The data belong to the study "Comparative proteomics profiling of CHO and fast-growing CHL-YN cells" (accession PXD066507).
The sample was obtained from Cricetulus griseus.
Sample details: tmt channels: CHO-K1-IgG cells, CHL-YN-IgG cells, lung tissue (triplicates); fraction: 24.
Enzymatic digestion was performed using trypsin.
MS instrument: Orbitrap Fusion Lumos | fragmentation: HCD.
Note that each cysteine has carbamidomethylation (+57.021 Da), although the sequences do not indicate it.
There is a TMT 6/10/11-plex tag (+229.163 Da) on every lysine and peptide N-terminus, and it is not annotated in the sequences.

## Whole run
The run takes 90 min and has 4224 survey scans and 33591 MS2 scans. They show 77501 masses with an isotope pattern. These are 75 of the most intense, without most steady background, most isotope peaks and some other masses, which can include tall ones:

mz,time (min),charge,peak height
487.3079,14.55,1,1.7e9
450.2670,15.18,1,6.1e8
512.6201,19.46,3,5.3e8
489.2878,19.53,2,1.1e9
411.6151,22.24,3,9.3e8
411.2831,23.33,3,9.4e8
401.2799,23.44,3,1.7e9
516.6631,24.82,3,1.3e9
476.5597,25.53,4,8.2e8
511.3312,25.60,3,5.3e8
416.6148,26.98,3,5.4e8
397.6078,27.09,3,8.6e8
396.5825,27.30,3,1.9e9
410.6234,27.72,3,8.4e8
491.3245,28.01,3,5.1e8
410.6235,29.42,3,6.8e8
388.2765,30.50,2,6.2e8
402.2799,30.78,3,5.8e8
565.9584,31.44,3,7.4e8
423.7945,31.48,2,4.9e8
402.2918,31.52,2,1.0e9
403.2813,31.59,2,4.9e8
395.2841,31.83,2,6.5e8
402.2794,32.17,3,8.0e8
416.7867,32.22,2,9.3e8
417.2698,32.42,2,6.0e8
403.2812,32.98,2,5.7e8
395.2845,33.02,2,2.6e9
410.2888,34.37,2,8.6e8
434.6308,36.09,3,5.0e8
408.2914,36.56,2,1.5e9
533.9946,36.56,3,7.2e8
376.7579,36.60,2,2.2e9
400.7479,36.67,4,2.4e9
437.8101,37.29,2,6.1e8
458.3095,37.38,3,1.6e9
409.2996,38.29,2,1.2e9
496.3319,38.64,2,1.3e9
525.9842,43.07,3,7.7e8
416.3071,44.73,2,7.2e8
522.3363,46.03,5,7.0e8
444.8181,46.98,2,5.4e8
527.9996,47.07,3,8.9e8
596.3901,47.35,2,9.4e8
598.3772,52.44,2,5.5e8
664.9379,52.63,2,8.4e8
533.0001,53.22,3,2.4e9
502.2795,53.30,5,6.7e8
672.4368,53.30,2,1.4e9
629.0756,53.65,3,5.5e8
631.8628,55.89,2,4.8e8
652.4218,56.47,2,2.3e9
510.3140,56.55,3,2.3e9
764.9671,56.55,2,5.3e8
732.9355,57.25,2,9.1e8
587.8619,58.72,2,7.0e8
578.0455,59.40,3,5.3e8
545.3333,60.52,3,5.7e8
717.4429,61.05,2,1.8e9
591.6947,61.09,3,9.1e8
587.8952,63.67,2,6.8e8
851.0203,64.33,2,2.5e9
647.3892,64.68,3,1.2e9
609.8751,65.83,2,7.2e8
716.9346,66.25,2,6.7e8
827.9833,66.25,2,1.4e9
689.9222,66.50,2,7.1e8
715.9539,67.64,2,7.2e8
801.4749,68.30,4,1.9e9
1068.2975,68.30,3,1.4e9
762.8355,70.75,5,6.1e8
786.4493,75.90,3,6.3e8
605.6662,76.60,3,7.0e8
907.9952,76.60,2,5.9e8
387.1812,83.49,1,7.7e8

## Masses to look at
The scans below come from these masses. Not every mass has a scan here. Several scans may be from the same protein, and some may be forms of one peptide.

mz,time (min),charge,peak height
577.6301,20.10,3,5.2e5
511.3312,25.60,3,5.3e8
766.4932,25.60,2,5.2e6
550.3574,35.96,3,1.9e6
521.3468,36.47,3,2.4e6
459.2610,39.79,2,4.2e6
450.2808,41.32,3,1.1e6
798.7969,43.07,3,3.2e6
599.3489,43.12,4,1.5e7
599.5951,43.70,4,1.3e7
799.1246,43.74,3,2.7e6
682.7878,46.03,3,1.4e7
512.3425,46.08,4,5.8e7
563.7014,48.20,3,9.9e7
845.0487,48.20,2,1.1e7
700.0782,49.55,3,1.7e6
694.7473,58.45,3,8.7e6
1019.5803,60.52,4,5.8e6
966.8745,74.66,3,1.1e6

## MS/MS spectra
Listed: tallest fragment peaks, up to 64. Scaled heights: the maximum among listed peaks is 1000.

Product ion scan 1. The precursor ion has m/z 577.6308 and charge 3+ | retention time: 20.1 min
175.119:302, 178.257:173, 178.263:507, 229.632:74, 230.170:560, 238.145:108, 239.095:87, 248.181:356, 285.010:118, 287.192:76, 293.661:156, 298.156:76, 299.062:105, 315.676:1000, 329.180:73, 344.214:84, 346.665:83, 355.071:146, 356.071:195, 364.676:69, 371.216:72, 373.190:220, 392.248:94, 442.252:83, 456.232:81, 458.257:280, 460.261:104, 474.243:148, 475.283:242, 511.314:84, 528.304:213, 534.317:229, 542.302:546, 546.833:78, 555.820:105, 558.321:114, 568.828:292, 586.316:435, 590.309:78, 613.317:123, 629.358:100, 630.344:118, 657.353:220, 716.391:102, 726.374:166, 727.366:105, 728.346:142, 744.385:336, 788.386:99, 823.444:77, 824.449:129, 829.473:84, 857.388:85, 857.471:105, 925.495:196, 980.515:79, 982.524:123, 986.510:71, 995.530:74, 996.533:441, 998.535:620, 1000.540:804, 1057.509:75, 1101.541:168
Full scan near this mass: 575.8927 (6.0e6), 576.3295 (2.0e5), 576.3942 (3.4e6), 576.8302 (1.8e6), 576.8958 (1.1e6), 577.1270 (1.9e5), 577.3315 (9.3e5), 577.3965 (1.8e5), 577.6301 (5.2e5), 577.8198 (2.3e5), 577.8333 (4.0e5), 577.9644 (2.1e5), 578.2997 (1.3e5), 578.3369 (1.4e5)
Fragment annotation: 175.119 = y1 +R, 630.344 = y6, 315.676 = y6(2+), 373.190 = y7(2+) +N[+0.9840], 287.192 = b1 +G, 344.214 = b2 +G, 458.257 = b3 +N, 586.316 = b4 +Q, 657.353 = b5 +A, 744.385 = b6 +S, 857.471 = b7 +L, 986.510 = b8 +E, 1101.541 = b9 +N[+0.9840], 371.216 = y3-17, 442.252 = y4-17, 613.317 = y6-17, 728.346 = y7-17, 364.676 = y7-17(2+), 857.388 = y8-17, 1057.509 = y10-17, 726.374 = b6-18, 558.321 = a4, 629.358 = a5, 716.391 = a6, 829.473 = a7, 230.170 = tag ion
Top hit: GGNQASLEN[+0.9840]GNAGRR, 90%

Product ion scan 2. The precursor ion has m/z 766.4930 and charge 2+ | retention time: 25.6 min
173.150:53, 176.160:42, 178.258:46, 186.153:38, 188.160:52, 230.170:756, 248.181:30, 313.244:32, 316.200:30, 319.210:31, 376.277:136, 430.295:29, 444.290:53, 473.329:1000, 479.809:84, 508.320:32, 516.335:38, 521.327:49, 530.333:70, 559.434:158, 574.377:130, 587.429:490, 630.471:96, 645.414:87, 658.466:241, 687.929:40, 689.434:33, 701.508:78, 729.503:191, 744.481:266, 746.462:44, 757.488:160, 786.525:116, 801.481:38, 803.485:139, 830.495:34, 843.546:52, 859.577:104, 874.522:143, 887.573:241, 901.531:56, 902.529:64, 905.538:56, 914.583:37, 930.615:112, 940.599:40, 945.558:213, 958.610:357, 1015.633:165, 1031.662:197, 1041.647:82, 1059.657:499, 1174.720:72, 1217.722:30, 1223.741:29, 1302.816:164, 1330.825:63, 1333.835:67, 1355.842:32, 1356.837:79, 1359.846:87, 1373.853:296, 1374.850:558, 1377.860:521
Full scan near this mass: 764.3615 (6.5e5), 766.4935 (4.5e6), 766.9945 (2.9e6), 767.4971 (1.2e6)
Fragment annotation: 376.277 = y1 +K, 473.329 = y2 +P, 574.377 = y3 +T, 645.414 = y4 +A, 746.462 = y5 +T, 803.485 = y6 +G, 874.522 = y7 +A, 945.558 = y8 +A, 587.429 = b1 +K, 658.466 = b2 +A, 729.503 = b3 +A, 786.525 = b4 +G, 887.573 = b5 +T, 444.290 = b5(2+), 958.610 = b6 +A, 479.809 = b6(2+), 1059.657 = b7 +T, 530.333 = b7(2+), 940.599 = b6-18, 1041.647 = b7-18, 521.327 = b7-18(2+), 559.434 = a1, 630.471 = a2, 701.508 = a3, 859.577 = a5, 930.615 = a6, 1031.662 = a7, 757.488 = prec-18(2+), 230.170 = tag ion
Top hit: KAAGTATPK, 99%

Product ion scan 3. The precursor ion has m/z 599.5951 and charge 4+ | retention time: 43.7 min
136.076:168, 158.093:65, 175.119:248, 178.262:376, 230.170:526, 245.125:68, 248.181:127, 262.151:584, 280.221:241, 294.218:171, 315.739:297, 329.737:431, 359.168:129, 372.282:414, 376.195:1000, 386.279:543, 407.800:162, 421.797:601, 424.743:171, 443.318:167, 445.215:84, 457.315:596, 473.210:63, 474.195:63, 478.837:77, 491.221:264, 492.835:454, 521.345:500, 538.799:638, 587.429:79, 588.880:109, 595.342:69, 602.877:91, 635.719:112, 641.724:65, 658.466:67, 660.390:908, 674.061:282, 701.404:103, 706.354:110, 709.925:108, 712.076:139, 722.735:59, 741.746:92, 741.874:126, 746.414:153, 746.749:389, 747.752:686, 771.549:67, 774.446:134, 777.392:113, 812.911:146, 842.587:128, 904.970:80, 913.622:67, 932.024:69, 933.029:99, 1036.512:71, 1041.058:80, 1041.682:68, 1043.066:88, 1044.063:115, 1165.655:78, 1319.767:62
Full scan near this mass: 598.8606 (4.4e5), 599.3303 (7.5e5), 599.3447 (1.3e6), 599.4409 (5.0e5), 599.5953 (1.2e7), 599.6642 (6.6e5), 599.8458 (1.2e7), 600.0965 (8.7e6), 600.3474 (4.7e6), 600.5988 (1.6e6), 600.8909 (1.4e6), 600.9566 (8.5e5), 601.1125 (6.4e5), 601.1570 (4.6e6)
Fragment annotation: 175.119 = y1 +R, 262.151 = y2 +S, 376.195 = y3 +N, 491.221 = y4 +N[+0.9840], 424.743 = y5(2+) +K, 538.799 = y7(2+) +VE, 706.354 = y10(2+) +GYD, 741.874 = y11(2+) +A, 777.392 = y12(2+) +A, 812.911 = y13(2+) +A, 904.970 = y15(2+) +AL, 587.429 = b1 +K, 294.218 = b1(2+), 658.466 = b2 +A, 329.737 = b2(2+), 771.549 = b3 +L, 386.279 = b3(2+), 842.587 = b4 +A, 421.797 = b4(2+), 913.622 = b5 +A, 457.315 = b5(2+), 492.835 = b6(2+) +A, 1041.682 = b7 +G, 521.345 = b7(2+), 602.877 = b8(2+) +Y, 1319.767 = b9 +D, 660.390 = b9(2+), 709.925 = b10(2+) +V, 774.446 = b11(2+) +E, 635.719 = b12(3+) +K, 674.061 = b13(3+) +N[+0.9840], 712.076 = b14(3+) +N, 158.093 = y1-17, 245.125 = y2-17, 359.168 = y3-17, 473.210 = y4-18, 474.195 = y4-17, 595.342 = prec-17(4+), 701.404 = DVEK internal, 136.076 = imm. Y, 230.170 = tag ion
Top hit: KALAAAGYDVEKN[+0.9840]NSR, 90%; KALAAAGYDVEKNN[+0.9840]SR, 5%

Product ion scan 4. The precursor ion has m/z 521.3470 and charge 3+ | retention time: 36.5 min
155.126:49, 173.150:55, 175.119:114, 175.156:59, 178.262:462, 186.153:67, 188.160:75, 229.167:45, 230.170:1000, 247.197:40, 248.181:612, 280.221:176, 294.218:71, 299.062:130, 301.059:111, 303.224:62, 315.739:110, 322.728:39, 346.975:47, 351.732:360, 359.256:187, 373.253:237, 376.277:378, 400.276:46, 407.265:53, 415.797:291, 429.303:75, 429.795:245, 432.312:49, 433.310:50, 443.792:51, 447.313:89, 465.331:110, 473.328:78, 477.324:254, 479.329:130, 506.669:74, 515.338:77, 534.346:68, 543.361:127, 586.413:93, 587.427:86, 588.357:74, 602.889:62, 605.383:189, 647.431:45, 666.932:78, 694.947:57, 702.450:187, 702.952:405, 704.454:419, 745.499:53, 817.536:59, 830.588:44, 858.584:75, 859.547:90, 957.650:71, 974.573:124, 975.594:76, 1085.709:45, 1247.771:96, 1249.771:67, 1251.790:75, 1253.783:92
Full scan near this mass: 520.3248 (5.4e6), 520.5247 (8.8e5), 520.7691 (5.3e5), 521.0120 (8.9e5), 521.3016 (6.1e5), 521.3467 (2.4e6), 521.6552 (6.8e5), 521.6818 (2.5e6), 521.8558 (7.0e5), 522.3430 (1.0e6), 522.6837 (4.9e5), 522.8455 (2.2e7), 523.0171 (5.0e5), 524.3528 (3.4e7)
Fragment annotation: 376.277 = y1 +K, 477.324 = y2 +T, 605.383 = y3 +Q, 704.454 = y4 +V, 817.536 = y5 +L, 587.427 = b1 +K, 294.218 = b1(2+), 322.728 = b2(2+) +G, 745.499 = b3 +T, 373.253 = b3(2+), 858.584 = b4 +L, 429.795 = b4(2+), 957.650 = b5 +V, 479.329 = b5(2+), 1085.709 = b6 +Q, 543.361 = b6(2+), 588.357 = y3-17, 830.588 = a4, 515.338 = prec-18(3+), 230.170 = tag ion
Top hit: KGTLVQTK, 99%

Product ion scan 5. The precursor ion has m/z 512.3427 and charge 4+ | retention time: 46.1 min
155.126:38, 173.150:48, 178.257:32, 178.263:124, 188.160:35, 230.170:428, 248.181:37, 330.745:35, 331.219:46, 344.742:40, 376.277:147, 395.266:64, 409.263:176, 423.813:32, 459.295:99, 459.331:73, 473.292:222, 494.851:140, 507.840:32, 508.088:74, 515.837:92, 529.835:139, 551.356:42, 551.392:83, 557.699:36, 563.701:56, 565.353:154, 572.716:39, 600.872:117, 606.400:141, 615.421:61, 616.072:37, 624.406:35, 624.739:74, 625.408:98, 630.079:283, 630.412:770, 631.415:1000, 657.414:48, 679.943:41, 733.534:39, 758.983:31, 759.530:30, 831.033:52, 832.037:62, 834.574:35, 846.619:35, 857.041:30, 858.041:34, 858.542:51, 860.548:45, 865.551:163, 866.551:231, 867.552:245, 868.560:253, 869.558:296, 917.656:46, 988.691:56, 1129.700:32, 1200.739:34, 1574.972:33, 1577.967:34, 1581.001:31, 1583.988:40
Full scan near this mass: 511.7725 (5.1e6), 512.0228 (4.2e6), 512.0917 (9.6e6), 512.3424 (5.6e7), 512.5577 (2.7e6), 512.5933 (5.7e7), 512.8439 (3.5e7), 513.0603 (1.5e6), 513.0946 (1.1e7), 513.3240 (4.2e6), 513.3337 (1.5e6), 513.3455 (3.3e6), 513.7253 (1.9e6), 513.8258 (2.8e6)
Fragment annotation: 376.277 = y1 +K, 733.534 = y2 +K, 846.619 = y3 +L, 423.813 = y3(2+), 917.656 = y4 +A, 459.331 = y4(2+), 988.691 = y5 +A, 494.851 = y5(2+), 551.392 = y6(2+) +L, 615.421 = y7(2+) +Q, 679.943 = y8(2+) +E, 572.716 = y9(3+) +K, 331.219 = b1 +T, 344.742 = b2(2+) +K, 409.263 = b3(2+) +E, 473.292 = b4(2+) +Q, 529.835 = b5(2+) +L, 1129.700 = b6 +A, 565.353 = b6(2+), 1200.739 = b7 +A, 600.872 = b7(2+), 657.414 = b8(2+) +L, 557.699 = b9(3+) +K, 507.840 = prec-18(4+), 508.088 = prec-17(4+), 230.170 = tag ion
Top hit: TKEQLAALKK, 99%

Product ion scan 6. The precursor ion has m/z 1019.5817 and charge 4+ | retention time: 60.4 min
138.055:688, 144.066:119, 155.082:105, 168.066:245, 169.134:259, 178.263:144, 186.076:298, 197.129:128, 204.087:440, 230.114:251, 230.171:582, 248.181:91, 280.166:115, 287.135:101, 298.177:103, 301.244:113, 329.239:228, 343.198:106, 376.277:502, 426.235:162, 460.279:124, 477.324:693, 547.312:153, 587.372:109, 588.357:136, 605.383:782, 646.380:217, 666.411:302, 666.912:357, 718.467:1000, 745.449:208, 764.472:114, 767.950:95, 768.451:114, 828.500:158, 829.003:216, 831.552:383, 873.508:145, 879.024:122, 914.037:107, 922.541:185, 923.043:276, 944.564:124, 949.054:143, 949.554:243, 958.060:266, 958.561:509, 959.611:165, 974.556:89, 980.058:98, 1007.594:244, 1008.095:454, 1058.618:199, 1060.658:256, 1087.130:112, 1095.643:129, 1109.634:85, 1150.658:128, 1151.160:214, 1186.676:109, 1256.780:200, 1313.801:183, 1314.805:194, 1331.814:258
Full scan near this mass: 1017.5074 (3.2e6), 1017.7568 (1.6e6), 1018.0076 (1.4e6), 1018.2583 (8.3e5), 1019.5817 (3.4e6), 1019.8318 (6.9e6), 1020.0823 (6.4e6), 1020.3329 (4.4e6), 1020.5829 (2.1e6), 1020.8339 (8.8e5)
Fragment annotation: nothing assigned
Top hit: unassigned

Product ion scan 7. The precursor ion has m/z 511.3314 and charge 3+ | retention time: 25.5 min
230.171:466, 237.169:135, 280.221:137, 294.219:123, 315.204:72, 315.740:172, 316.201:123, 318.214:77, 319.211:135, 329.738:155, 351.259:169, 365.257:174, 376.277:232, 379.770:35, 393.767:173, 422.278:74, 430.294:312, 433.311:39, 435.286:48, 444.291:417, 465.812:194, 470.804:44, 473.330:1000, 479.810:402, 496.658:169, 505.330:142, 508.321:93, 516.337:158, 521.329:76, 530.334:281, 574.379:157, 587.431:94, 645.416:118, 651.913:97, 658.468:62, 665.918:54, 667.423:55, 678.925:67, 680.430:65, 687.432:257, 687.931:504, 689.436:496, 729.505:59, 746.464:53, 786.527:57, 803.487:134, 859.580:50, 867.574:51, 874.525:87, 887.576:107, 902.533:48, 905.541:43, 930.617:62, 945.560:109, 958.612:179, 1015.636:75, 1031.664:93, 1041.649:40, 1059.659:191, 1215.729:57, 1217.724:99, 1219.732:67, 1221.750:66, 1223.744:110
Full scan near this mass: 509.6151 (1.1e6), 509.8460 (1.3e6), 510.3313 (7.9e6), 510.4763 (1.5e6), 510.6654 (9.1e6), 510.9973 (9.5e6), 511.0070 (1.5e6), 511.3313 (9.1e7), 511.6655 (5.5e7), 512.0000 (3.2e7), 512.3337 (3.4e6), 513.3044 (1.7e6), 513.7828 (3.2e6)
Same neutral mass as scan 2, in a different charge state and at about the same time. The peaks in common include scan 2's y1, y2, y3, y4, y5, y6, y7 and y8.
Fragment annotation: 376.277 = y1 +K, 473.330 = y2 +P, 237.169 = y2(2+), 574.379 = y3 +T, 645.416 = y4 +A, 746.464 = y5 +T, 803.487 = y6 +G, 874.525 = y7 +A, 945.560 = y8 +A, 587.431 = b1 +K, 294.219 = b1(2+), 658.468 = b2 +A, 329.738 = b2(2+), 729.505 = b3 +A, 365.257 = b3(2+), 786.527 = b4 +G, 393.767 = b4(2+), 887.576 = b5 +T, 444.291 = b5(2+), 958.612 = b6 +A, 479.810 = b6(2+), 1059.659 = b7 +T, 530.334 = b7(2+), 435.286 = b5-18(2+), 470.804 = b6-18(2+), 1041.649 = b7-18, 521.329 = b7-18(2+), 859.580 = a5, 930.617 = a6, 1031.664 = a7, 505.330 = prec-18(3+), 230.171 = tag ion
Top hit: KAAGTATPK, 99%

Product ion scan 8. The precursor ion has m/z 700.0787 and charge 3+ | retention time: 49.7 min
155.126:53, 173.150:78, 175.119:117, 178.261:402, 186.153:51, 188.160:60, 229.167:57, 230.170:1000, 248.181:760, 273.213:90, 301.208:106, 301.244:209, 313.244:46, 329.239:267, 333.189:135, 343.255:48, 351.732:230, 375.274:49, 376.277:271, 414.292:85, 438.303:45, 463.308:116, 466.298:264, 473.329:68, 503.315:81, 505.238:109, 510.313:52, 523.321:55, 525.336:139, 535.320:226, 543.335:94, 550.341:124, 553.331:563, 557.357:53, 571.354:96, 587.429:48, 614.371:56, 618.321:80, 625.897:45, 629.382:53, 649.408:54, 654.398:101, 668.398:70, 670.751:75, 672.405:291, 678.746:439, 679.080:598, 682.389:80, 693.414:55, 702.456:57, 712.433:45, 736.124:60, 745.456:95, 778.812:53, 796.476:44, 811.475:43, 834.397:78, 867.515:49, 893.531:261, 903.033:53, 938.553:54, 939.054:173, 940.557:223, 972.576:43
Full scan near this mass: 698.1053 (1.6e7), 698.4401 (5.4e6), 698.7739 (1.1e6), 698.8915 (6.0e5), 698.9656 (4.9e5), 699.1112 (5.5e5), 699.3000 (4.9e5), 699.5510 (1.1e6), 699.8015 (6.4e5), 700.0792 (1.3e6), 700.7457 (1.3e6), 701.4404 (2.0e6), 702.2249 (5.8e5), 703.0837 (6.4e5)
Fragment annotation: 376.277 = y1 +K, 463.308 = y2 +S, 550.341 = y3 +S, 649.408 = y4 +V, 796.476 = y5 +F, 893.531 = y6 +P, 625.897 = y7(2+) +K, 301.208 = b1 +A, 414.292 = b2 +L, 543.335 = b3 +E, 614.371 = b4 +A, 273.213 = a1, 678.746 = prec-64(3+), 230.170 = tag ion, 679.080 = prec-64(3+) 13C
Top hit: ALEASM[+15.9949]KPFVSSK, 90%

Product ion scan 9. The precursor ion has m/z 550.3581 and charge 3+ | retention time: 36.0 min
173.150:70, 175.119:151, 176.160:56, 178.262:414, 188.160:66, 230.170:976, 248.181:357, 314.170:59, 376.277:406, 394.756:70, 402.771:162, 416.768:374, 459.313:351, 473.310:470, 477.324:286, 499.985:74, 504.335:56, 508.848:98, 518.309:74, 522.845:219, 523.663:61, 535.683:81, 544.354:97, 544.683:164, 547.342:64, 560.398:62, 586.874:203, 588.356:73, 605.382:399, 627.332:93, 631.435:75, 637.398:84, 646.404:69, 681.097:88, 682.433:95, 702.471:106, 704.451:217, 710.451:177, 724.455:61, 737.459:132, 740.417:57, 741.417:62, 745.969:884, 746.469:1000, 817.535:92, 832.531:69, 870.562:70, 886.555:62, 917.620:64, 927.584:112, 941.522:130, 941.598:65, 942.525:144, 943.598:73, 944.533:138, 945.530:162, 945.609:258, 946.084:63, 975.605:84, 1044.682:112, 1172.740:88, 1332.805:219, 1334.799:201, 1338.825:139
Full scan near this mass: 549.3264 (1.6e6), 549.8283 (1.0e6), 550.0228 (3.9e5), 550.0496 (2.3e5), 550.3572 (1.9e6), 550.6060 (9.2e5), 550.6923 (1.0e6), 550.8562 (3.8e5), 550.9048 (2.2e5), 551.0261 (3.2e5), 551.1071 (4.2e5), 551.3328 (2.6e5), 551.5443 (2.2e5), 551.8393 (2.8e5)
Against scan 4, the neutral mass is about 87.03 Da heavier. The peaks in common include scan 4's y1, y2, y3, y4 and y5. Shifted by that mass, divided by the ion's charge: that scan's b3 to 832.531 (b4 here), b3(2+) to 416.768 (b4(2+) here), b4 to 945.609 (b5 here), b4(2+) to 473.310 (b5(2+) here), b5 to 1044.682 (b6 here).
Fragment annotation: 376.277 = y1 +K, 477.324 = y2 +T, 605.382 = y3 +Q, 704.451 = y4 +V, 817.535 = y5 +L, 975.605 = y7 +GT, 832.531 = b4, 416.768 = b4(2+), 945.609 = b5 +L, 473.310 = b5(2+), 1044.682 = b6 +V, 522.845 = b6(2+), 1172.740 = b7 +Q, 586.874 = b7(2+), 637.398 = b8(2+) +T, 459.313 = y2-18, 588.356 = y3-17, 917.620 = a5, 544.354 = prec-18(3+), 544.683 = prec-17(3+), 230.170 = tag ion
Top hit: SKGTLVQTK, 99%

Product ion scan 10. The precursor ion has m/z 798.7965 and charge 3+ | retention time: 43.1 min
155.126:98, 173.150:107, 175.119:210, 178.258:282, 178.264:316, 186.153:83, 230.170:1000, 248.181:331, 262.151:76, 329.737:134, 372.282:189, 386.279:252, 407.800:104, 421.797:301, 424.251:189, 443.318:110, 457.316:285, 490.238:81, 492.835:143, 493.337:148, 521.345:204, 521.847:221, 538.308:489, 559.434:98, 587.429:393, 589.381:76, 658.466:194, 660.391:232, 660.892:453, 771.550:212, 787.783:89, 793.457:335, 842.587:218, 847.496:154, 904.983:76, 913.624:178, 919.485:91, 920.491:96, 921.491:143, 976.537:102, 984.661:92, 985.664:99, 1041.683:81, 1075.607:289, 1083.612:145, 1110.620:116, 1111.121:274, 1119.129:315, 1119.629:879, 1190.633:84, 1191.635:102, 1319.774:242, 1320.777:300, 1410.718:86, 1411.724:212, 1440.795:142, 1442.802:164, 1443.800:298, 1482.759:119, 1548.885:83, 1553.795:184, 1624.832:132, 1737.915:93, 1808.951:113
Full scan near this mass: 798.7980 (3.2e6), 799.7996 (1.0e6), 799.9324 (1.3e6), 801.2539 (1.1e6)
Compared with scan 3, this peptide measures about 0.98 Da lighter. Shared peaks include that scan's b5(2+), b6(2+), b7, b7(2+), b9, b9(2+), y1 and y2. Shifted by that mass, divided by the ion's charge: scan 3's y4 to 490.238, y5(2+) to 424.251, y7(2+) to 538.308.
Fragment annotation: 175.119 = y1 +R, 262.151 = y2 +S, 490.238 = y4 +NN, 847.496 = y5 +K, 424.251 = y5(2+), 976.537 = y6 +E, 1075.607 = y7 +V, 538.308 = y7(2+), 1190.633 = y8 +D, 1410.718 = y10 +GY, 587.429 = b1 +K, 658.466 = b2 +A, 329.737 = b2(2+), 771.550 = b3 +L, 386.279 = b3(2+), 842.587 = b4 +A, 421.797 = b4(2+), 913.624 = b5 +A, 457.316 = b5(2+), 984.661 = b6 +A, 492.835 = b6(2+), 1041.683 = b7 +G, 521.345 = b7(2+), 1319.774 = b9 +YD, 660.391 = b9(2+), 559.434 = a1, 230.170 = tag ion, 493.337 = b6(2+) 13C, 521.847 = b7(2+) 13C, 985.664 = b6 13C, 1191.635 = y8 13C, 1320.777 = b9 13C
Top hit: KALAAAGYDVEKNNSR, 99%

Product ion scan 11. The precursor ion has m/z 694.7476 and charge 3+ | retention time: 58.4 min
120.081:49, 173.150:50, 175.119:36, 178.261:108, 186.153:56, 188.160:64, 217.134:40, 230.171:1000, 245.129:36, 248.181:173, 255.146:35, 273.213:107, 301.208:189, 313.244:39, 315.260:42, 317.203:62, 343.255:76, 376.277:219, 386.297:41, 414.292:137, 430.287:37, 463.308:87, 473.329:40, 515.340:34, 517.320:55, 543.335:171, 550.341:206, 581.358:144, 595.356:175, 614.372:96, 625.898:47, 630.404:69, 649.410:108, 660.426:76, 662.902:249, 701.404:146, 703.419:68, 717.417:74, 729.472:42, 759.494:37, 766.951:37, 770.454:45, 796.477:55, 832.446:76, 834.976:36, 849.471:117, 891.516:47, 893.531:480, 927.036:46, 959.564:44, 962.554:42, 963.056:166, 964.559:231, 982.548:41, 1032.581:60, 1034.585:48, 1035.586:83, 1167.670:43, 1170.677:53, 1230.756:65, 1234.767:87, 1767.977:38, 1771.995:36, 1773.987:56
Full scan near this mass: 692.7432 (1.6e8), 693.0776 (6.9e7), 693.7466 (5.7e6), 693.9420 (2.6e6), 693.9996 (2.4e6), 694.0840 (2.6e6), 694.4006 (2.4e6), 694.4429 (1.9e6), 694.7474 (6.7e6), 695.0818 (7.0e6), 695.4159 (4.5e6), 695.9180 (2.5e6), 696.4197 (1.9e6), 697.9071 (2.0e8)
Against scan 8, the neutral mass is about 15.99 Da lighter. The peaks in common include scan 8's b4, y1, y2, y3, y4, y5, y6 and y7(2+).
Fragment annotation: 376.277 = y1 +K, 463.308 = y2 +S, 550.341 = y3 +S, 649.410 = y4 +V, 796.477 = y5 +F, 893.531 = y6 +P, 625.898 = y7(2+) +K, 770.454 = y10(2+) +ASM, 834.976 = y11(2+) +E, 891.516 = y12(2+) +L, 301.208 = b1 +A, 414.292 = b2 +L, 543.335 = b3 +E, 614.372 = b4 +A, 701.404 = b5 +S, 832.446 = b6 +M, 595.356 = b7(2+) +K, 717.417 = b9(2+) +PF, 766.951 = b10(2+) +V, 273.213 = a1, 386.297 = a2, 515.340 = a3, 217.134 = PF-28 internal, 245.129 = PF internal, 120.081 = imm. F, 230.171 = tag ion
Top hit: ALEASMKPFVSSK, 99%

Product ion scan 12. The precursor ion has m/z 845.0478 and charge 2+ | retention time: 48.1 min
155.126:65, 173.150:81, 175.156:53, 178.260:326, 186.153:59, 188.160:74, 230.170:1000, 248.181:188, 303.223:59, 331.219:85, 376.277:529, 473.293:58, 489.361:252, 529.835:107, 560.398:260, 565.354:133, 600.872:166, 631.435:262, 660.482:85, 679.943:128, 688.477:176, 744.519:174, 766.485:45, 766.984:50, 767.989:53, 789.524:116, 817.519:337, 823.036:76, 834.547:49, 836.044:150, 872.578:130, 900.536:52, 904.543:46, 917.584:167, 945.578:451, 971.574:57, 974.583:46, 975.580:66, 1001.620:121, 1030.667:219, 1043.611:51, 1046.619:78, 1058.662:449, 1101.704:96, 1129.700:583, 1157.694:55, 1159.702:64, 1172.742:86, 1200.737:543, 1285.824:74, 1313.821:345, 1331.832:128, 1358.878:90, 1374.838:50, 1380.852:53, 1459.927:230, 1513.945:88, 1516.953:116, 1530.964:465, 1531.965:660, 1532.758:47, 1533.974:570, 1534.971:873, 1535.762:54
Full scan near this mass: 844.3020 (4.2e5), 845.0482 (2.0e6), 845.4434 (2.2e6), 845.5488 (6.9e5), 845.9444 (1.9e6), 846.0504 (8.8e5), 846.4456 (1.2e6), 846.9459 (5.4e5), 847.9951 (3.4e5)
Relative to scan 5, the neutral mass is about 357.26 Da lighter. Recurring here: scan 5's b1, b4(2+), b5(2+), b6, b6(2+), b7, b7(2+) and y1. Moved by the same mass: that scan's y3 to 489.361 (y2 here), y4 to 560.398 (y3 here), y5 to 631.435 (y4 here).
Fragment annotation: 376.277 = y1 +K, 489.361 = y2 +L, 560.398 = y3 +A, 631.435 = y4 +A, 744.519 = y5 +L, 872.578 = y6 +Q, 1001.620 = y7 +E, 1358.878 = y8 +K, 679.943 = y8(2+), 331.219 = b1 +T, 688.477 = b2 +K, 817.519 = b3 +E, 945.578 = b4 +Q, 473.293 = b4(2+), 1058.662 = b5 +L, 529.835 = b5(2+), 1129.700 = b6 +A, 565.354 = b6(2+), 1200.737 = b7 +A, 600.872 = b7(2+), 1313.821 = b8 +L, 303.223 = a1, 660.482 = a2, 789.524 = a3, 917.584 = a4, 1030.667 = a5, 1101.704 = a6, 1172.742 = a7, 1285.824 = a8, 836.044 = prec-18(2+), 230.170 = tag ion
Top hit: TKEQLAALK, 99%

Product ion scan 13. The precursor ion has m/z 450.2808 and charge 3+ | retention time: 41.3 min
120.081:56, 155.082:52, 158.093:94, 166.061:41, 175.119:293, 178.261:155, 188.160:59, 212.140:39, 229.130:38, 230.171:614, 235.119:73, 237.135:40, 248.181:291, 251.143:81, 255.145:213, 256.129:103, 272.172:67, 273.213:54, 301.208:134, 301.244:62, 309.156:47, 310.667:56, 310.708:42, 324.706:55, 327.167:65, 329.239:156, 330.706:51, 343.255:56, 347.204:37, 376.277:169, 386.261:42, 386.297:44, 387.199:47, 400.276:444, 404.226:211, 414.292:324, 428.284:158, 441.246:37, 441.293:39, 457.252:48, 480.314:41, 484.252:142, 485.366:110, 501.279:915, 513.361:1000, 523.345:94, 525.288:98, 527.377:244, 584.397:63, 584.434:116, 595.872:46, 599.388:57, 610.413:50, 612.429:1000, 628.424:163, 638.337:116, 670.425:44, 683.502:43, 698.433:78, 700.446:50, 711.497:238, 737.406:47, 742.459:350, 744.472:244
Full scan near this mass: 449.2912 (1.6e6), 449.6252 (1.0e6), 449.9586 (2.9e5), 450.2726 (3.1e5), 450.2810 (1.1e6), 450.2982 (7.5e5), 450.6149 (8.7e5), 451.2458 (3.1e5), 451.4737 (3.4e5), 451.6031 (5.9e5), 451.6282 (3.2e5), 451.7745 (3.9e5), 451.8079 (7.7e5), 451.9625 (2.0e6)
Fragment annotation: 175.119 = y1 +R, 347.204 = y3 +TA, 404.226 = y4 +G, 501.279 = y5 +P, 251.143 = y5(2+), 638.337 = y6 +H, 737.406 = y7 +V, 329.239 = b1 +V, 400.276 = b2 +A, 513.361 = b3 +L, 612.429 = b4 +V, 711.497 = b5 +V, 158.093 = y1-17, 229.130 = y2-17, 387.199 = y4-17, 484.252 = y5-17, 310.667 = y6-18(2+), 301.244 = a1, 485.366 = a3, 584.434 = a4, 683.502 = a5, 155.082 = PG internal, 235.119 = HP internal, 237.135 = VH internal, 256.129 = PGT internal, 327.167 = PGTA internal, 230.171 = tag ion
Top hit: VALVVHPGTAR, 99%

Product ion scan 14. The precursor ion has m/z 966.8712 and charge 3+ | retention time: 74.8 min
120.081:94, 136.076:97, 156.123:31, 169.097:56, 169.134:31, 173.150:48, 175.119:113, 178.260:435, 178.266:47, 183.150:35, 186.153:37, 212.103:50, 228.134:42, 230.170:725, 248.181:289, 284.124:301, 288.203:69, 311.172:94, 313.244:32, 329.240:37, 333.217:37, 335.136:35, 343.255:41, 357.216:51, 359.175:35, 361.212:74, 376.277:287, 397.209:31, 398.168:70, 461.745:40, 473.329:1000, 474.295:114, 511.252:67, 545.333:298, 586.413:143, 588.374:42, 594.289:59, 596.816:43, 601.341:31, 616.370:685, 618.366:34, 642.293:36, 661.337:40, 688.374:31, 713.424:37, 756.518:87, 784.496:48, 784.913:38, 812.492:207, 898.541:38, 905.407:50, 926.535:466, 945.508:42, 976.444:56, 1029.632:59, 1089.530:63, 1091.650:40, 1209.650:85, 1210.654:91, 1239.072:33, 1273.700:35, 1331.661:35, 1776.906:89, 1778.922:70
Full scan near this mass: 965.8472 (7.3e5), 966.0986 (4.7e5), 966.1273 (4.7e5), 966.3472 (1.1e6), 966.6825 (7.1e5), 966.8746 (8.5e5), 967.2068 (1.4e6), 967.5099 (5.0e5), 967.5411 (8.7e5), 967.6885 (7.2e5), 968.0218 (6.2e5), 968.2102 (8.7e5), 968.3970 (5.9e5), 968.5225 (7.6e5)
Fragment annotation: 376.277 = y1 +K, 473.329 = y2 +P, 586.413 = y3 +L, 756.518 = y5 +GL, 361.212 = b1 +M, 474.295 = b2 +L, 545.333 = b3 +A, 616.370 = b4 +A, 713.424 = b5 +P, 812.492 = b6 +V, 926.535 = b7 +N, 1209.650 = b10 +PAD, 601.341 = y9-17(2+), 333.217 = a1, 588.374 = a4, 784.496 = a6, 898.541 = a7, 169.097 = AP internal, 212.103 = NP internal, 228.134 = IN internal, 284.124 = PAD internal, 311.172 = PVN internal, 335.136 = GNY internal, 359.175 = INM internal, 397.209 = PADI internal, 398.168 = NPAD internal, 511.252 = PADIN internal, 594.289 = PVNPAD internal, 642.293 = PADINM internal, 136.076 = imm. Y, 230.170 = tag ion, 1210.654 = b10 13C
Top hit: MLAAPVNPADINMIQGNYGLLPK, 99%

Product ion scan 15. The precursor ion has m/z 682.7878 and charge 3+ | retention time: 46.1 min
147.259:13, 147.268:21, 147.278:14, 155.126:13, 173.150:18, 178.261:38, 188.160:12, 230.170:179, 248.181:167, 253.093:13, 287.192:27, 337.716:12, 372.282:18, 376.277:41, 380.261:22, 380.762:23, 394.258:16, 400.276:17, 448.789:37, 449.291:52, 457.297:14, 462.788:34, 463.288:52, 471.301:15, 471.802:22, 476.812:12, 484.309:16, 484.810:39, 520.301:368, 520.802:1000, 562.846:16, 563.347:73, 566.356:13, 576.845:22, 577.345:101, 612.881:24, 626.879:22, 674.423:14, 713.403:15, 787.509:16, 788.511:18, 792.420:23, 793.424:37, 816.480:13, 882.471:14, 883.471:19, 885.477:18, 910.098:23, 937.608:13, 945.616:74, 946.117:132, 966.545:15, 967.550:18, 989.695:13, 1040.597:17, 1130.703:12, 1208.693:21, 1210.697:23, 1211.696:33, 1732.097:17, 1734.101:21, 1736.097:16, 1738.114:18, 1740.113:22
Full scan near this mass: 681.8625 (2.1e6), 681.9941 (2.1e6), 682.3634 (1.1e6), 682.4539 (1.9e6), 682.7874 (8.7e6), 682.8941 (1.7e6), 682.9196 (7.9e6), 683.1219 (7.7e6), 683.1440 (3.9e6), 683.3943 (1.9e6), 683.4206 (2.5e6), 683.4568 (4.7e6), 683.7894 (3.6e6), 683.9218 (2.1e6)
Fragment annotation: 376.277 = y1 +K, 230.170 = tag ion
Top hit: TKEQLAALKK, 60%; other, 40%

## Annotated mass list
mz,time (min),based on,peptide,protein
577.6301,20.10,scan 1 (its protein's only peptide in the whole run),GGNQASLEN[+0.9840]GNAGRR,Sod3 (rests on one peptide)
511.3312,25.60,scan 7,KAAGTATPK,Histone H2A type 1 (G3HDT6)
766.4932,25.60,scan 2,KAAGTATPK,Histone H2A type 1 (G3HDT6)
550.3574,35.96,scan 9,SKGTLVQTK,Histone H2A type 1 (G3HDT6)
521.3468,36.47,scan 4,KGTLVQTK,Histone H2A type 1 (G3HDT6)
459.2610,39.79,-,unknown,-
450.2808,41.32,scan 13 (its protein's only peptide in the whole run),VALVVHPGTAR,Stx4 (rests on one peptide)
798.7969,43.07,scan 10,KALAAAGYDVEKNNSR,Histone H2A type 1 (G3HDT6)
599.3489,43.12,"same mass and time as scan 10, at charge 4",KALAAAGYDVEKNNSR,Histone H2A type 1 (G3HDT6)
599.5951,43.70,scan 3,KALAAAGYDVEKN[+0.9840]NSR (site uncertain),Histone H2A type 1 (G3HDT6)
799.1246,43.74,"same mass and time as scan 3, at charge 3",KALAAAGYDVEKN[+0.9840]NSR (site uncertain),Histone H2A type 1 (G3HDT6)
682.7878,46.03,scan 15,TKEQLAALKK (uncertain),"Atp5if1, if the peptide is right"
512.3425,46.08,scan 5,TKEQLAALKK,Atp5if1
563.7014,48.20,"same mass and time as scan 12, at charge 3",TKEQLAALK,Atp5if1
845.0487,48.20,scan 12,TKEQLAALK,Atp5if1
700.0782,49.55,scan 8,ALEASM[+15.9949]KPFVSSK,Mecr
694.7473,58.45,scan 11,ALEASMKPFVSSK,Mecr
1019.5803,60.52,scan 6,unknown,-
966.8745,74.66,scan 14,MLAAPVNPADINMIQGNYGLLPK,Mecr

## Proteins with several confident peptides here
- Scans 2, 3, 4, 7, 9 and 10: 4 peptides of Histone H2A type 1 (I79_008702, G3HDT6). These scans cover residues 176-191, 201-209 and 252-260 of its 331 residues.
- Scans 5 and 12: 2 peptides of ATPase inhibitor, mitochondrial (Atp5if1, G3H1Z3). These scans cover residues 63-72 of its 106 residues. Scan 15 may belong here too.
- Scans 8, 11 and 14: 2 peptides of Enoyl-[acyl-carrier-protein] reductase, mitochondrial (Mecr, G3H1X7). These scans cover residues 77-99 and 356-368 of its 373 residues.